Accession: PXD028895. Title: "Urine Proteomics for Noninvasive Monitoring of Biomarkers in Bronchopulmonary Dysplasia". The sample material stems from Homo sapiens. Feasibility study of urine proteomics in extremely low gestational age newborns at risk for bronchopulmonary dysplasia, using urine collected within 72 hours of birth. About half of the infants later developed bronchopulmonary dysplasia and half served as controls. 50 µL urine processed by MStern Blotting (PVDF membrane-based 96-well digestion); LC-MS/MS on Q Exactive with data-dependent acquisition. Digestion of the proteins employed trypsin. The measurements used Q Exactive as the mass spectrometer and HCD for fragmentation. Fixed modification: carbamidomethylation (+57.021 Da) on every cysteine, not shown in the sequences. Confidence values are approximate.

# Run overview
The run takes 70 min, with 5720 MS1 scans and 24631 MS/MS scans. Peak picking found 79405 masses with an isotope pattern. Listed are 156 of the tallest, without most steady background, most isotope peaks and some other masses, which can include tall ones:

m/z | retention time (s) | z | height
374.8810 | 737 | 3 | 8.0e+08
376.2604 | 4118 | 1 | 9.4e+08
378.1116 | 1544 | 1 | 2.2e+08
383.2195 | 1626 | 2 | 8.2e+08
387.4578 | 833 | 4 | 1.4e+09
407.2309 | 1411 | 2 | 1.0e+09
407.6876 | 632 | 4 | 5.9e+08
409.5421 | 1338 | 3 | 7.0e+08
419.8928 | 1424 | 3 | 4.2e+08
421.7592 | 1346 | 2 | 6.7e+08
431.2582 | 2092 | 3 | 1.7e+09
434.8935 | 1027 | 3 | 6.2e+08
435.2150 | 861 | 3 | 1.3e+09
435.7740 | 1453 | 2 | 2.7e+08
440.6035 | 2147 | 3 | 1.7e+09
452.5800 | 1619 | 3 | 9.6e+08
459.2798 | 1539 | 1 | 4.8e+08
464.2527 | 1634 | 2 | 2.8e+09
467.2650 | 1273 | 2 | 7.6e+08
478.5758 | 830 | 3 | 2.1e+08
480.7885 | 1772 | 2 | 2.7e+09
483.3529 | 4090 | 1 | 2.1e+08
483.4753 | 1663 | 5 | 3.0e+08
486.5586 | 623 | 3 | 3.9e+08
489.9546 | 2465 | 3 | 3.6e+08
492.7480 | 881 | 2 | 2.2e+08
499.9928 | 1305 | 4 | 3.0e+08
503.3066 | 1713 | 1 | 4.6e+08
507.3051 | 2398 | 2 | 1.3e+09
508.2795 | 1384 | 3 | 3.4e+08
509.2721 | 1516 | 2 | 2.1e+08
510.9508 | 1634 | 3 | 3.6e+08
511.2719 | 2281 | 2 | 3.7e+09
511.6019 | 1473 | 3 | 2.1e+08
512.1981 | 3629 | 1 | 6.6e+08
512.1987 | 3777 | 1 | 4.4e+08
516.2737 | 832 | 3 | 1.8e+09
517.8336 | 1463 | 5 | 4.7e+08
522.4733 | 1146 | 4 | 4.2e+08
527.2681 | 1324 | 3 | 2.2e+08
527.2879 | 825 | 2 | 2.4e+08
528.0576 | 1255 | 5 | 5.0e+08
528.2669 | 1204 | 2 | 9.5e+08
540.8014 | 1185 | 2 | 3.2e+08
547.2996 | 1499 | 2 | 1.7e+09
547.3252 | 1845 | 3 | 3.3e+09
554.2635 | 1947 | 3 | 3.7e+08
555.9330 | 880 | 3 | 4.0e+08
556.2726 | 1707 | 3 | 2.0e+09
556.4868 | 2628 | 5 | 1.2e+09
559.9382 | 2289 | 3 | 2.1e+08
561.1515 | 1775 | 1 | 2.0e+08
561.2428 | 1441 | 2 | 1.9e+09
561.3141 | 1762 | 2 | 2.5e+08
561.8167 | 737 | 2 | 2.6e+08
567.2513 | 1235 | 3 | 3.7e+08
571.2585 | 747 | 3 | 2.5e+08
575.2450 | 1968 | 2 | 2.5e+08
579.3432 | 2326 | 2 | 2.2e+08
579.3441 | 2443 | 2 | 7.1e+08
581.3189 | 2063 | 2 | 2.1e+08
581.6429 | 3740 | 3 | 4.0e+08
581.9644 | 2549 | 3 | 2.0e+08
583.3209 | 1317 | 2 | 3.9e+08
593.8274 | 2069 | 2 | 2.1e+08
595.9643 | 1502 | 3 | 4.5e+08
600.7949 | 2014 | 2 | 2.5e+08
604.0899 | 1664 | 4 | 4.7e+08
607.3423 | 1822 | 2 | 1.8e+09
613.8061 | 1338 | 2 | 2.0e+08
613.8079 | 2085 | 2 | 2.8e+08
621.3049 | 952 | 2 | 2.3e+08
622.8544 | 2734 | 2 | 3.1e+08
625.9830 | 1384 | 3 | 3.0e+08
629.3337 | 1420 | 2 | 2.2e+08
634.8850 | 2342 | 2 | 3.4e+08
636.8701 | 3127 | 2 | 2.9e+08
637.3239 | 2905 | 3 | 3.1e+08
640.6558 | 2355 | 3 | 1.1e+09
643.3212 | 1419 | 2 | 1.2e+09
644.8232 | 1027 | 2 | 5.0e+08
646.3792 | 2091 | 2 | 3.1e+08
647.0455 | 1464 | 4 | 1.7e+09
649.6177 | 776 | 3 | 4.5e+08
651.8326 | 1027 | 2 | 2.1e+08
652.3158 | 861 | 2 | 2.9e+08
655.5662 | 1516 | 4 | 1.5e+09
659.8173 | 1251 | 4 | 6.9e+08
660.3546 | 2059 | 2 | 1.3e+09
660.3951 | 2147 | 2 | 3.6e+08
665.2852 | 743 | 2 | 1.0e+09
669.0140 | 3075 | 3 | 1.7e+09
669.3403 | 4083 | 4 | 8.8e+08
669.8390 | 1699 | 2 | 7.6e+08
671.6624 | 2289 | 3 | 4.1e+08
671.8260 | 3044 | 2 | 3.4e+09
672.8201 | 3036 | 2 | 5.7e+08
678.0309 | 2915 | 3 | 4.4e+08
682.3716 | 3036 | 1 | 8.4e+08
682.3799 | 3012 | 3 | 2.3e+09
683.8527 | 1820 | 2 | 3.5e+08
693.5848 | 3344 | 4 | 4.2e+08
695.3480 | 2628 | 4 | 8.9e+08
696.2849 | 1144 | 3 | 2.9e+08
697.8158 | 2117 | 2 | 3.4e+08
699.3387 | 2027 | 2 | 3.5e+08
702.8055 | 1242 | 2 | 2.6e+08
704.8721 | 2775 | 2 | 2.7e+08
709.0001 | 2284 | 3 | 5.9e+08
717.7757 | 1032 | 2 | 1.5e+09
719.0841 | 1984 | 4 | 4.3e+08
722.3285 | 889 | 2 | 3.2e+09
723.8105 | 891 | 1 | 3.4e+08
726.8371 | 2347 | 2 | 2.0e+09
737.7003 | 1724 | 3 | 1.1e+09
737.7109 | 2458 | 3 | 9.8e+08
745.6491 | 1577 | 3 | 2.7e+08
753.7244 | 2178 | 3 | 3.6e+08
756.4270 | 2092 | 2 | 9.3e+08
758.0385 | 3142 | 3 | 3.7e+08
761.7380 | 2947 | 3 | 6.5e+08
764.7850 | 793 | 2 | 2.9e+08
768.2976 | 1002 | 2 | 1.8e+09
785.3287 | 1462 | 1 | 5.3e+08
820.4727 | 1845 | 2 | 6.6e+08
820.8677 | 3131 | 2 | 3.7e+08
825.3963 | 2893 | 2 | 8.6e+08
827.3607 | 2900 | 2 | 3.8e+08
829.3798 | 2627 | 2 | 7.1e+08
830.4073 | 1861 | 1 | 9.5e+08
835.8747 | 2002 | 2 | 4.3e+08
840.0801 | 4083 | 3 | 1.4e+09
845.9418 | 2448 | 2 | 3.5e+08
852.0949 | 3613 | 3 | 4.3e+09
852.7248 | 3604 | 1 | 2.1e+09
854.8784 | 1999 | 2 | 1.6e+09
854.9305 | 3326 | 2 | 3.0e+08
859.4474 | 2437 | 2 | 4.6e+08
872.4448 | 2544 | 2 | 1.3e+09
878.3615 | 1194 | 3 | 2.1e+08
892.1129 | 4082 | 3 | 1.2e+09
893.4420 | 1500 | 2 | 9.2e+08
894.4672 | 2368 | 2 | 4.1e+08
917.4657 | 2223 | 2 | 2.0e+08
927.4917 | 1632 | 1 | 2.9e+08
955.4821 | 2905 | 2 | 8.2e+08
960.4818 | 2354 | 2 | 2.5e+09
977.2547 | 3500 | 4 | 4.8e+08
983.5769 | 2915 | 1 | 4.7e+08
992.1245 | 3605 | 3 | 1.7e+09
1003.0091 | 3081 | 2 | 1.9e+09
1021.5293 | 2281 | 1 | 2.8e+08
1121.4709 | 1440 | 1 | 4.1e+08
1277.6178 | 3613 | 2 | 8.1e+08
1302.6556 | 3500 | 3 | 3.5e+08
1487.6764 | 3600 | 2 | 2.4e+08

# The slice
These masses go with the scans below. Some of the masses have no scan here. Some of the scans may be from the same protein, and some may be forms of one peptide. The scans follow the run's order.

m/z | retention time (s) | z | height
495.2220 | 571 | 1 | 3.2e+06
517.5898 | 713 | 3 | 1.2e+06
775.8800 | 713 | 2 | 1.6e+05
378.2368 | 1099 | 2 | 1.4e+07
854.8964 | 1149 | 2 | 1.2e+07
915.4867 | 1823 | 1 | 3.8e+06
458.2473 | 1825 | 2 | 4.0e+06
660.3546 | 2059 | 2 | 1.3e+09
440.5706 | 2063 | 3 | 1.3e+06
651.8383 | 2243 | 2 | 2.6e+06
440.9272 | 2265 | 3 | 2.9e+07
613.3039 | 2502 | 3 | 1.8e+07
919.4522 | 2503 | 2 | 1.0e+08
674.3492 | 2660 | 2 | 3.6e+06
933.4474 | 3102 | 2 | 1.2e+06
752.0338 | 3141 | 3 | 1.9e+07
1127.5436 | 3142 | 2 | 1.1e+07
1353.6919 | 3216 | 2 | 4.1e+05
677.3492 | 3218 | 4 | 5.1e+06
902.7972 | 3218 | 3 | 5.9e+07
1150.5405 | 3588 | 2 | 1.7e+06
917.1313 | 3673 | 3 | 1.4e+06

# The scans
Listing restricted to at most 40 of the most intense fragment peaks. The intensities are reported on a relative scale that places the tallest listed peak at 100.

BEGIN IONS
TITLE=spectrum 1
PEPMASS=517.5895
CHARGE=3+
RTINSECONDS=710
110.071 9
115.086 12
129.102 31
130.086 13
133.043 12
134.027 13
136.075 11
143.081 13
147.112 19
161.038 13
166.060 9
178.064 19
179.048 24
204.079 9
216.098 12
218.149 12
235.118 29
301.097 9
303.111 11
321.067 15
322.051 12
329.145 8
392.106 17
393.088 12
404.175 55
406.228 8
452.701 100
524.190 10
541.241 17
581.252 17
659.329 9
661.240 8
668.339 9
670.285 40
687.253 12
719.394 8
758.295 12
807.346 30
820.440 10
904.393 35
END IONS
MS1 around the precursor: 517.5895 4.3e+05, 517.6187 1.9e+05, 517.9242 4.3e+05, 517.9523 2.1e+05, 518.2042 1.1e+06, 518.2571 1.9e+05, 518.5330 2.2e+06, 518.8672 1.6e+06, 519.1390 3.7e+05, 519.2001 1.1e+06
Rank 1: SQEEEKTEALTSAK
Assignment confidence: probable, 90%
Alternatives: none
Peaks accounted for:
mz,ion
129.102,y1-H2O
147.112,y1
130.086,y1-NH3
218.149,y2
216.098,b2
820.440,y8
668.339,y12++
659.329,y12-H2O++
719.394,y7
406.228,y4

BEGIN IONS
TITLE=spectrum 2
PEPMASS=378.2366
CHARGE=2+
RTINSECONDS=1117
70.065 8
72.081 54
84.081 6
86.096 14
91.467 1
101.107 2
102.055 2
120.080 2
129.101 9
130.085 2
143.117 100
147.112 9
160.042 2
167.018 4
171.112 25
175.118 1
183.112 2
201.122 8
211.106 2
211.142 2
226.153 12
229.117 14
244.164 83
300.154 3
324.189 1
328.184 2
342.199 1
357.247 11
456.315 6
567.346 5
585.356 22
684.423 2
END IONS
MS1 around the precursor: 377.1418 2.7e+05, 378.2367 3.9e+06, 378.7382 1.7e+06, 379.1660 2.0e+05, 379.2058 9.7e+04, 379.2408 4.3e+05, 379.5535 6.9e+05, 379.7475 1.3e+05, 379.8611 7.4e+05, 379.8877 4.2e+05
Rank 1: AVEVLPK
Assignment confidence: secure, 99%
Alternatives: none
Peaks accounted for:
mz,ion
143.117,a2
244.164,y2
72.081,imm. V
171.112,b2
585.356,y5
86.096,imm. L/I
229.117,internal VE
226.153,y2-H2O
357.247,y3
147.112,y1
129.101,y1-H2O
201.122,internal VE-CO
70.065,imm. P
456.315,y4
84.081,imm. K-NH3
567.346,y5-H2O
300.154,b3
102.055,imm. E
684.423,y6
101.107,imm. K
130.085,y1-NH3
328.184,internal VEV
211.106,internal VE-H2O
211.142,internal LP
342.199,internal EVL
324.189,internal EVL-H2O

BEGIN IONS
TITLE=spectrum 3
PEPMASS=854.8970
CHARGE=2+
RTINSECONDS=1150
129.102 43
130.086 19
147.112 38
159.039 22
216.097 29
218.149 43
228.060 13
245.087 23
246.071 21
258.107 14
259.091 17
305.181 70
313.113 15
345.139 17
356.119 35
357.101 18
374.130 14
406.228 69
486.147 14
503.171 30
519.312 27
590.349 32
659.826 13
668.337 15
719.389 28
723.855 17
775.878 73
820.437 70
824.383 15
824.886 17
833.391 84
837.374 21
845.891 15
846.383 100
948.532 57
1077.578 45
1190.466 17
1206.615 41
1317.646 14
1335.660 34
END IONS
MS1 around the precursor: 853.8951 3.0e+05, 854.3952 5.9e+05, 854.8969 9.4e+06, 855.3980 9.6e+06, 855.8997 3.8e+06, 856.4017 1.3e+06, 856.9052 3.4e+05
Against scan 1, this peptide measures about 158.03 Da heavier. Recurring here: scan 1's y1, y2, y4, y7, y8 and y12++. Shifted by that mass: scan 1's b2 to 374.130 (b3 here).
Rank 1: (+43.01)-DSQEEEKTEALTSAK
Assignment confidence: probable, 85%
Alternatives: anything else (outside chance, 15%)
Peaks accounted for:
mz,ion
846.383,parent-NH3++
775.878,y14++
305.181,y3
820.437,y8
406.228,y4
948.532,y9
1077.578,y10
129.102,y1-H2O
218.149,y2
1206.615,y11
147.112,y1
356.119,b3-H2O
1335.660,y12
590.349,y6
503.171,b4
216.097,internal SQ
719.389,y7
519.312,y5
159.039,b1
246.071,b2
130.086,y1-NH3
357.101,b3-NH3
1190.466,b10
345.139,internal SQE
723.855,y13-NH3++
259.091,internal EE
845.891,parent-H2O++
668.337,y12++
374.130,b3
486.147,b4-NH3
1317.646,y12-H2O
258.107,internal QE
659.826,y12-NH3++
228.060,b2-H2O

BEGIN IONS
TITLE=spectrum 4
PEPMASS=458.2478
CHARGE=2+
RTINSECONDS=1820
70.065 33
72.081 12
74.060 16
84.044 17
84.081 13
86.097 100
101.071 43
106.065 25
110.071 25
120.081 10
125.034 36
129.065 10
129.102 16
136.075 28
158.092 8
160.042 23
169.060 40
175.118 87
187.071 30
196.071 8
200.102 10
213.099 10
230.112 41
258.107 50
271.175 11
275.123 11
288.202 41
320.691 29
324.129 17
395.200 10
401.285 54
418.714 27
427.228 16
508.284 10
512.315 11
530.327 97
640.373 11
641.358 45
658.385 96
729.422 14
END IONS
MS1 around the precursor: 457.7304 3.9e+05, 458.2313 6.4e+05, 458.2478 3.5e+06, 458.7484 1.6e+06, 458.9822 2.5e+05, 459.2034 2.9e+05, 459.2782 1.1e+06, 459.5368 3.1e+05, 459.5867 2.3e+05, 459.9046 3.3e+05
Rank 1: (+27.99)-TGAQELLR
Assignment confidence: probable, 90%
Alternatives: none
Peaks accounted for:
mz,ion
86.097,imm. L/I
530.327,y4
658.385,y5
175.118,y1
401.285,y3
258.107,b3
641.358,y5-NH3
101.071,imm. Q
230.112,a3
288.202,y2
169.060,b2-H2O
187.071,b2
320.691,y5-H2O++
84.044,imm. E-H2O
74.060,imm. T
729.422,y6
640.373,y5-H2O
271.175,y2-NH3
512.315,y4-H2O
200.102,internal AQ
129.065,internal GA
158.092,y1-NH3

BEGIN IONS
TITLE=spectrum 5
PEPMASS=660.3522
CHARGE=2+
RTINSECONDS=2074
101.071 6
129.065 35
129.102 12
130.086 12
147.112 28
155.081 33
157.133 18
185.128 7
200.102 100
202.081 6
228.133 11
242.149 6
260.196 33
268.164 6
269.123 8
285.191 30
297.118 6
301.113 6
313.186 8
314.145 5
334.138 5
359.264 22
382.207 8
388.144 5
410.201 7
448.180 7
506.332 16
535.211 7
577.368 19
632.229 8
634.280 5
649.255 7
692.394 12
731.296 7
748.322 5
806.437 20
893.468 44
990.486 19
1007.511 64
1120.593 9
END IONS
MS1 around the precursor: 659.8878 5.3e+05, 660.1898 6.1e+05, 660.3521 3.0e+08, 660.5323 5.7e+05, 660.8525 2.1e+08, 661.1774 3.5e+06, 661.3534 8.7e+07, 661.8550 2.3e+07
Rank 1: AGALNSNDAFVLK
Assignment confidence: secure, 99%
Alternatives: none
Peaks accounted for:
mz,ion
200.102,b3
1007.511,y9
893.468,y8
129.065,b2
260.196,y2
285.191,a4
147.112,y1
359.264,y3
806.437,y7
990.486,y9-NH3
577.368,y5
157.133,internal AL-CO
506.332,y4
129.102,y1-H2O
692.394,y6
130.086,y1-NH3
228.133,internal LN
1120.593,y10
313.186,b4
185.128,internal AL
410.201,b5-NH3
448.180,internal NDAF
301.113,internal NDA
242.149,internal GAL
202.081,internal NS
101.071,a2
334.138,internal DAF
388.144,internal SNDA

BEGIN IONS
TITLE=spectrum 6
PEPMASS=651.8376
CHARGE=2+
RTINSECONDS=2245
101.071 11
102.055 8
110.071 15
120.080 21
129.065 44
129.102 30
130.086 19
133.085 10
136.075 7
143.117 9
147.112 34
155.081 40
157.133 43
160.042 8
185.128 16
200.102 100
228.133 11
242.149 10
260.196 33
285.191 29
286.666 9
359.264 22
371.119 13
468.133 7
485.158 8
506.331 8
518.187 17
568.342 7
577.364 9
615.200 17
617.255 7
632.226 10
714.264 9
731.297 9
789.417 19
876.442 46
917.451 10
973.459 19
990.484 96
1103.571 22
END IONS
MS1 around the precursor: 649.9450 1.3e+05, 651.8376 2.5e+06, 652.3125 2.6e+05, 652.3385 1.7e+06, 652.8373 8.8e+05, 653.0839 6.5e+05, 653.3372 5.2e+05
Against scan 5, this peptide measures about 17.03 Da lighter. The peaks in common include scan 5's b2, b3, y1, y2, y3, y4 and y5. Moved by the same mass: that scan's y7 to 789.417, y8 to 876.442, y9 to 990.484, y10 to 1103.571.
Rank 1: AGALNSN(-17.03)DAFVLK
Assignment confidence: favoured, 75%
Alternatives: anything else (outside chance, 25%)
Peaks accounted for:
mz,ion
200.102,b3
990.484,y9
876.442,y8
129.065,b2
157.133,internal AL-CO
147.112,y1
260.196,y2
129.102,y1-H2O
359.264,y3
1103.571,y10
120.080,imm. F
789.417,y7
973.459,y9-NH3
130.086,y1-NH3
185.128,internal AL
371.119,internal SN(-17.03)DA
101.071,a2
228.133,internal LN
242.149,internal GAL
577.364,y5
506.331,y4

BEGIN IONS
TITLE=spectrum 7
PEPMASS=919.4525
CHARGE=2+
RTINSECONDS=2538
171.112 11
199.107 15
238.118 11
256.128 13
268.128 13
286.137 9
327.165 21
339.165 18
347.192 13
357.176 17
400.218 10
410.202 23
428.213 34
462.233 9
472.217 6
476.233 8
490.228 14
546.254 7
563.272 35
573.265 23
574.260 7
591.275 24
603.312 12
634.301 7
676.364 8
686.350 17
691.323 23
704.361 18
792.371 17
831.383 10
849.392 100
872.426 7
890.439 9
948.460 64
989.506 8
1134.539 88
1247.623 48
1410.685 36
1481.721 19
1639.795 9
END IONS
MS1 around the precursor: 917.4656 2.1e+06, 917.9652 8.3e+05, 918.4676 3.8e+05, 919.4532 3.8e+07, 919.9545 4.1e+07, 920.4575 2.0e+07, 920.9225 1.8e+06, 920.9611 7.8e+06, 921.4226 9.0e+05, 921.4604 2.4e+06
Rank 1: TPSAAYLWVGTGASEAEK
Assignment confidence: secure, 99%
Alternatives: none
Peaks accounted for:
mz,ion
849.392,y9
1134.539,y11
948.460,y10
1247.623,y12
1410.685,y13
428.213,b5
591.275,b6
573.265,b6-H2O
691.323,y7
410.202,b5-H2O
327.165,internal PSAA
1481.721,y14
704.361,b7
339.165,b4-H2O
357.176,b4
686.350,b7-H2O
792.371,y8
199.107,b2
490.228,internal PSAAY
256.128,internal PSA
347.192,y3
268.128,b3-H2O
603.312,internal PSAAYL
238.118,internal PSA-H2O
171.112,a2
400.218,a5
831.383,y9-H2O
890.439,b8
286.137,b3
1639.795,y16
476.233,y4
989.506,b9
676.364,a7
634.301,y6
872.426,b8-H2O

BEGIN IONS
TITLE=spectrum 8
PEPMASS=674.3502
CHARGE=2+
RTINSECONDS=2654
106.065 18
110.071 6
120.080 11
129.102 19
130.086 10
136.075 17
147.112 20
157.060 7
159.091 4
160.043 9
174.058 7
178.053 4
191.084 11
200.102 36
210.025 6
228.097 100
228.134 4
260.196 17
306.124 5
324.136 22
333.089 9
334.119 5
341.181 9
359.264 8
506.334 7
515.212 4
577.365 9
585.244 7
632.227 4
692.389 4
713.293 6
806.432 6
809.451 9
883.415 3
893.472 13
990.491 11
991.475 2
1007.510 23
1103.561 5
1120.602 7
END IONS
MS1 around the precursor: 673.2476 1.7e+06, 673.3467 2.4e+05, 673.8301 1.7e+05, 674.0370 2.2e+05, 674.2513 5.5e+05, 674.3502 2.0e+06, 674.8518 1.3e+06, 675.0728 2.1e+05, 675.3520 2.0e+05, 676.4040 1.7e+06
Against scan 5, the neutral mass is about 28.00 Da heavier. Shared peaks include that scan's y3, y4, y5, y6, y7, y8, y9 and y10. Shifted by that mass: scan 5's b2 to 157.060, b3 to 228.097, b4 to 341.181.
Rank 1: (+27.99)-AGALNSNDAFVLK
Assignment confidence: probable, 85%
Alternatives: anything else (outside chance, 15%)
Peaks accounted for:
mz,ion
228.097,b3
200.102,a3
1007.510,y9
147.112,y1
129.102,y1-H2O
260.196,y2
893.472,y8
120.080,imm. F
990.491,y9-NH3
130.086,y1-NH3
577.365,y5
341.181,b4
359.264,y3
157.060,b2
506.334,y4
1120.602,y10
806.432,y7
1103.561,y10-NH3
692.389,y6
228.134,internal LN

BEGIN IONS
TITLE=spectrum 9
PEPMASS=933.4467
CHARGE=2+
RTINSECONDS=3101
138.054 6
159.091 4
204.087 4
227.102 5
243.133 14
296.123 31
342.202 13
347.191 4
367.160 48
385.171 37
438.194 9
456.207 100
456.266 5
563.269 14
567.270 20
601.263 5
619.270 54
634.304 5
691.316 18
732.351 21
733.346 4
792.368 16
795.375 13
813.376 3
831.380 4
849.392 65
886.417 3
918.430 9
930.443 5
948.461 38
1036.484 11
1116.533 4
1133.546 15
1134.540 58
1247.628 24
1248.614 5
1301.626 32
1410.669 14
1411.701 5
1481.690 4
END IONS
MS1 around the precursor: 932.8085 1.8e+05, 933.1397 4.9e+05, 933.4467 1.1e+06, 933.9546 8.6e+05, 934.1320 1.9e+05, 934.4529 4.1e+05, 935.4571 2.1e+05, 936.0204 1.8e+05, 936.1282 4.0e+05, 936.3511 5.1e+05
Relative to scan 7, this peptide measures about 27.99 Da heavier. The peaks in common include that scan's y6, y7, y8, y9, y10, y11, y12 and y13. Moved by the same mass: scan 7's b2 to 227.102, b4 to 385.171, b5 to 456.207, b6 to 619.270, b7 to 732.351.
Rank 1: (+27.99)-TPSAAYLWVGTGASEAEK
Assignment confidence: probable, 90%
Alternatives: none
Peaks accounted for:
mz,ion
456.207,b5
849.392,y9
1134.540,y11
619.270,b6
367.160,b4-H2O
948.461,y10
385.171,b4
296.123,b3-H2O
1247.628,y12
732.351,b7
691.316,y7
792.368,y8
563.269,y5
1410.669,y13
438.194,b5-H2O
918.430,b8
634.304,y6
227.102,b2
930.443,y10-H2O
601.263,b6-H2O
831.380,y9-H2O
347.191,y3
1116.533,y11-H2O
159.091,imm. W

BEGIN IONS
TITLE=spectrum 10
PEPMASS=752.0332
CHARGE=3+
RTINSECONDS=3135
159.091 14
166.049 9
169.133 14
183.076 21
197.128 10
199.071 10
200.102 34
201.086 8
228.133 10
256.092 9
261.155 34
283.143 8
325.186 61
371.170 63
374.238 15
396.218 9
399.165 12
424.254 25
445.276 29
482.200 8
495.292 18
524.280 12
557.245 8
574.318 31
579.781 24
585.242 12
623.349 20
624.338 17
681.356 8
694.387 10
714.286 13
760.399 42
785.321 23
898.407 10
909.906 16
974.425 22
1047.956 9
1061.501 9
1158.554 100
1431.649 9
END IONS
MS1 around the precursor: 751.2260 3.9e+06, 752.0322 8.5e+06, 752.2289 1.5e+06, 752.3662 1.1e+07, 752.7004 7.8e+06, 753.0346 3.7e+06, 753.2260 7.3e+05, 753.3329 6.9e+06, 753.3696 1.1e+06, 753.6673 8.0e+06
Rank 1: AQPVQVAEGSEPD(-18.01)GFWEALGGK
Assignment confidence: probable, 85%
Alternatives: anything else (outside chance, 15%)
Peaks accounted for:
mz,ion
1158.554,y11
325.186,internal QPV
760.399,y7
200.102,b2
261.155,y3
574.318,y6
445.276,y5
424.254,internal PVQV
579.781,y11++
183.076,b2-NH3
623.349,b6
495.292,internal PVQVA
624.338,internal PVQVAE
374.238,y4
169.133,internal PV-CO
159.091,imm. W
714.286,internal PD(-18.01)GFWE
585.242,internal PD(-18.01)GFW
524.280,b5
399.165,internal PD(-18.01)GF
197.128,internal PV
228.133,internal VQ
694.387,b7
1061.501,y10
1431.649,y14
201.086,internal AE

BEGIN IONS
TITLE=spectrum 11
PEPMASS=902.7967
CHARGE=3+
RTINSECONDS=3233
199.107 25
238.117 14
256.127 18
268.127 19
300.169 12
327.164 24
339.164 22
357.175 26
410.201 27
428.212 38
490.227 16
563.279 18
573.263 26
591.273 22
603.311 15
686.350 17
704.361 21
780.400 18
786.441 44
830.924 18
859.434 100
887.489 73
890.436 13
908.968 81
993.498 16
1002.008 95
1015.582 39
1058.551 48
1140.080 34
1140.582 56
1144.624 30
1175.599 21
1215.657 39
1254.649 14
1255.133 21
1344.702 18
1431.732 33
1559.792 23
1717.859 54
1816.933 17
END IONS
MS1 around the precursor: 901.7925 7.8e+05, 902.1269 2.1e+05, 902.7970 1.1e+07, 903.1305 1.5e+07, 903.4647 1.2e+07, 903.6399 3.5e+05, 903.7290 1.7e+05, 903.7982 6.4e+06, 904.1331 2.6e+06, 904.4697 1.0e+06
Compared with scan 7, this peptide measures about 868.48 Da heavier. Shared peaks include scan 7's b2, b4, b5, b6, b7 and b8. Shifted by that mass: that scan's y3 to 1215.657 (y11 here), y4 to 1344.702 (y12 here), y7 to 1559.792 (y15 here), y9 to 1717.859 (y17 here), y10 to 1816.933 (y18 here).
Rank 1: TPSAAYLWVGTGASEAEKTGAQELLR
Assignment confidence: secure, 99%
Alternatives: none
Peaks accounted for:
mz,ion
859.434,y17++
1002.008,y19++
908.968,y18++
887.489,y8
1140.582,y21++ isotope
1717.859,y17
1058.551,y20++
786.441,y7
1015.582,y9
1215.657,y11
428.212,b5
1140.080,y21++
1431.732,y13
1144.624,y10
410.201,b5-H2O
357.175,b4
573.263,b6-H2O
199.107,b2
327.164,internal PSAA
1559.792,y15
339.164,b4-H2O
591.273,b6
1175.599,y22++
704.361,b7
268.127,b3-H2O
830.924,y16++
780.400,y15++
256.127,internal PSA
563.279,a6
1344.702,y12
686.350,b7-H2O
1816.933,y18
490.227,internal PSAAY
993.498,y19-NH3++
603.311,internal PSAAYL
238.117,internal PSA-H2O
890.436,b8
300.169,internal LW

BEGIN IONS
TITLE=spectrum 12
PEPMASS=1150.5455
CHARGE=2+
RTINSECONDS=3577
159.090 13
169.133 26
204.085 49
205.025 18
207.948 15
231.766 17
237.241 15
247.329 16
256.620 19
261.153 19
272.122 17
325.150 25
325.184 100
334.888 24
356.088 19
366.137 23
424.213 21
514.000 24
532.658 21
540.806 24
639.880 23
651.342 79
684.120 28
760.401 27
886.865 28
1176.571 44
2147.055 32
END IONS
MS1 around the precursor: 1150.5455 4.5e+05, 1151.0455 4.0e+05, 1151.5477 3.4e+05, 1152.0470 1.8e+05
Rank 1: (+27.99)-AQPVQVAEGSEPDGFWEALGGK
Assignment confidence: uncertain, 40%
Alternatives: anything else (uncertain, 60%)
Peaks accounted for:
mz,ion
325.184,internal QPV
651.342,b6
1176.571,y11
760.401,y7
325.150,b3
424.213,b4
261.153,y3
159.090,imm. W

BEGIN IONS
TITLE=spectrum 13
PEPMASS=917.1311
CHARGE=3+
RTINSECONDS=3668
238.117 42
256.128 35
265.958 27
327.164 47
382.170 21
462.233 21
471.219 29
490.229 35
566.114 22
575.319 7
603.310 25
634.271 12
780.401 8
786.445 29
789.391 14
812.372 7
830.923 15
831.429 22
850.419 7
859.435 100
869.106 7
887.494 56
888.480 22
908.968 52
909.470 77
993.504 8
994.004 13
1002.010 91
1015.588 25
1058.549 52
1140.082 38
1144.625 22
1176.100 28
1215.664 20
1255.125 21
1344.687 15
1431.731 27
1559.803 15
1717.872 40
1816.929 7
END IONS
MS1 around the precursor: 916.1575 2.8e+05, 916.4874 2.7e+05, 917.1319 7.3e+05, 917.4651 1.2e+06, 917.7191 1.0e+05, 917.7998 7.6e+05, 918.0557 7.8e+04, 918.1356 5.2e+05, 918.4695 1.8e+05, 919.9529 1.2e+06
Relative to scan 11, this peptide measures about 43.00 Da heavier. Recurring here: scan 11's y16++, y17, y17++, y18, y18++, y19++, y20++ and y21++. Shifted by that mass: that scan's b5 to 471.219, b6 to 634.271.
Rank 1: (+43.01)-TPSAAYLWVGTGASEAEKTGAQELLR
Assignment confidence: uncertain, 55%
Alternatives: anything else (uncertain, 45%)
Peaks accounted for:
mz,ion
859.435,y17++
1002.010,y19++
909.470,y18++ isotope
887.494,y8
908.968,y18++
1058.549,y20++
327.164,internal PSAA
238.117,internal PSA-H2O
1717.872,y17
1140.082,y21++
490.229,internal PSAAY
256.128,internal PSA
471.219,b5
786.445,y7
1431.731,y13
1015.588,y9
603.310,internal PSAAYL
1144.625,y10
831.429,y16++ isotope
382.170,b4-H2O
1215.664,y11
1344.687,y12
830.923,y16++
1559.803,y15
994.004,y19-NH3++ isotope
634.271,b6
780.401,y15++
993.504,y19-NH3++
850.419,y17-H2O++
1816.929,y18
869.106,y25+++

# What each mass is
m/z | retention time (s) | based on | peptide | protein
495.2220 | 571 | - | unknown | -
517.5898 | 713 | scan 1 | SQEEEKTEALTSAK | GSN
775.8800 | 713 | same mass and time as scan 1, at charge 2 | SQEEEKTEALTSAK | GSN
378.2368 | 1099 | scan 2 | AVEVLPK | GSN
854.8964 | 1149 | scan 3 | (+43.01)-DSQEEEKTEALTSAK | GSN
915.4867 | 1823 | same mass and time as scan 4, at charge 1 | (+27.99)-TGAQELLR | GSN
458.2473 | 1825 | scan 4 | (+27.99)-TGAQELLR | GSN
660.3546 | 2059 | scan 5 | AGALNSNDAFVLK | GSN
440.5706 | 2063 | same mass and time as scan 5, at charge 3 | AGALNSNDAFVLK | GSN
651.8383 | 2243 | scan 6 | AGALNSN(-17.03)DAFVLK (uncertain) | GSN, if the peptide is right
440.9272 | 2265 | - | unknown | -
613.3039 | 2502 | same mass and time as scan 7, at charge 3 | TPSAAYLWVGTGASEAEK | GSN
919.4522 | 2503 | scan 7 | TPSAAYLWVGTGASEAEK | GSN
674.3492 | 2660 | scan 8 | (+27.99)-AGALNSNDAFVLK | GSN
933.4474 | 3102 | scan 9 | (+27.99)-TPSAAYLWVGTGASEAEK | GSN
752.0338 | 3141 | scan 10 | AQPVQVAEGSEPD(-18.01)GFWEALGGK | GSN
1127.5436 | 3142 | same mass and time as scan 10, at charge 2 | AQPVQVAEGSEPD(-18.01)GFWEALGGK | GSN
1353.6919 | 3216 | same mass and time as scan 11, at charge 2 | TPSAAYLWVGTGASEAEKTGAQELLR | GSN
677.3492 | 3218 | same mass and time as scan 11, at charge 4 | TPSAAYLWVGTGASEAEKTGAQELLR | GSN
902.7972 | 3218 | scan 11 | TPSAAYLWVGTGASEAEKTGAQELLR | GSN
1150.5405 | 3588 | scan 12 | (+27.99)-AQPVQVAEGSEPDGFWEALGGK (only a guess) | GSN, if the peptide is right
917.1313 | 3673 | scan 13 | (+43.01)-TPSAAYLWVGTGASEAEKTGAQELLR (uncertain) | GSN, if the peptide is right

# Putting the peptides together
- Scans 1, 2, 3, 4, 5, 7, 8, 9, 10 and 11: 8 peptides of Gelsolin (GSN, P06396). These scans cover residues 578-623, 627-648 and 714-728 of its 782 residues. Scans 6, 12 and 13 may belong here too.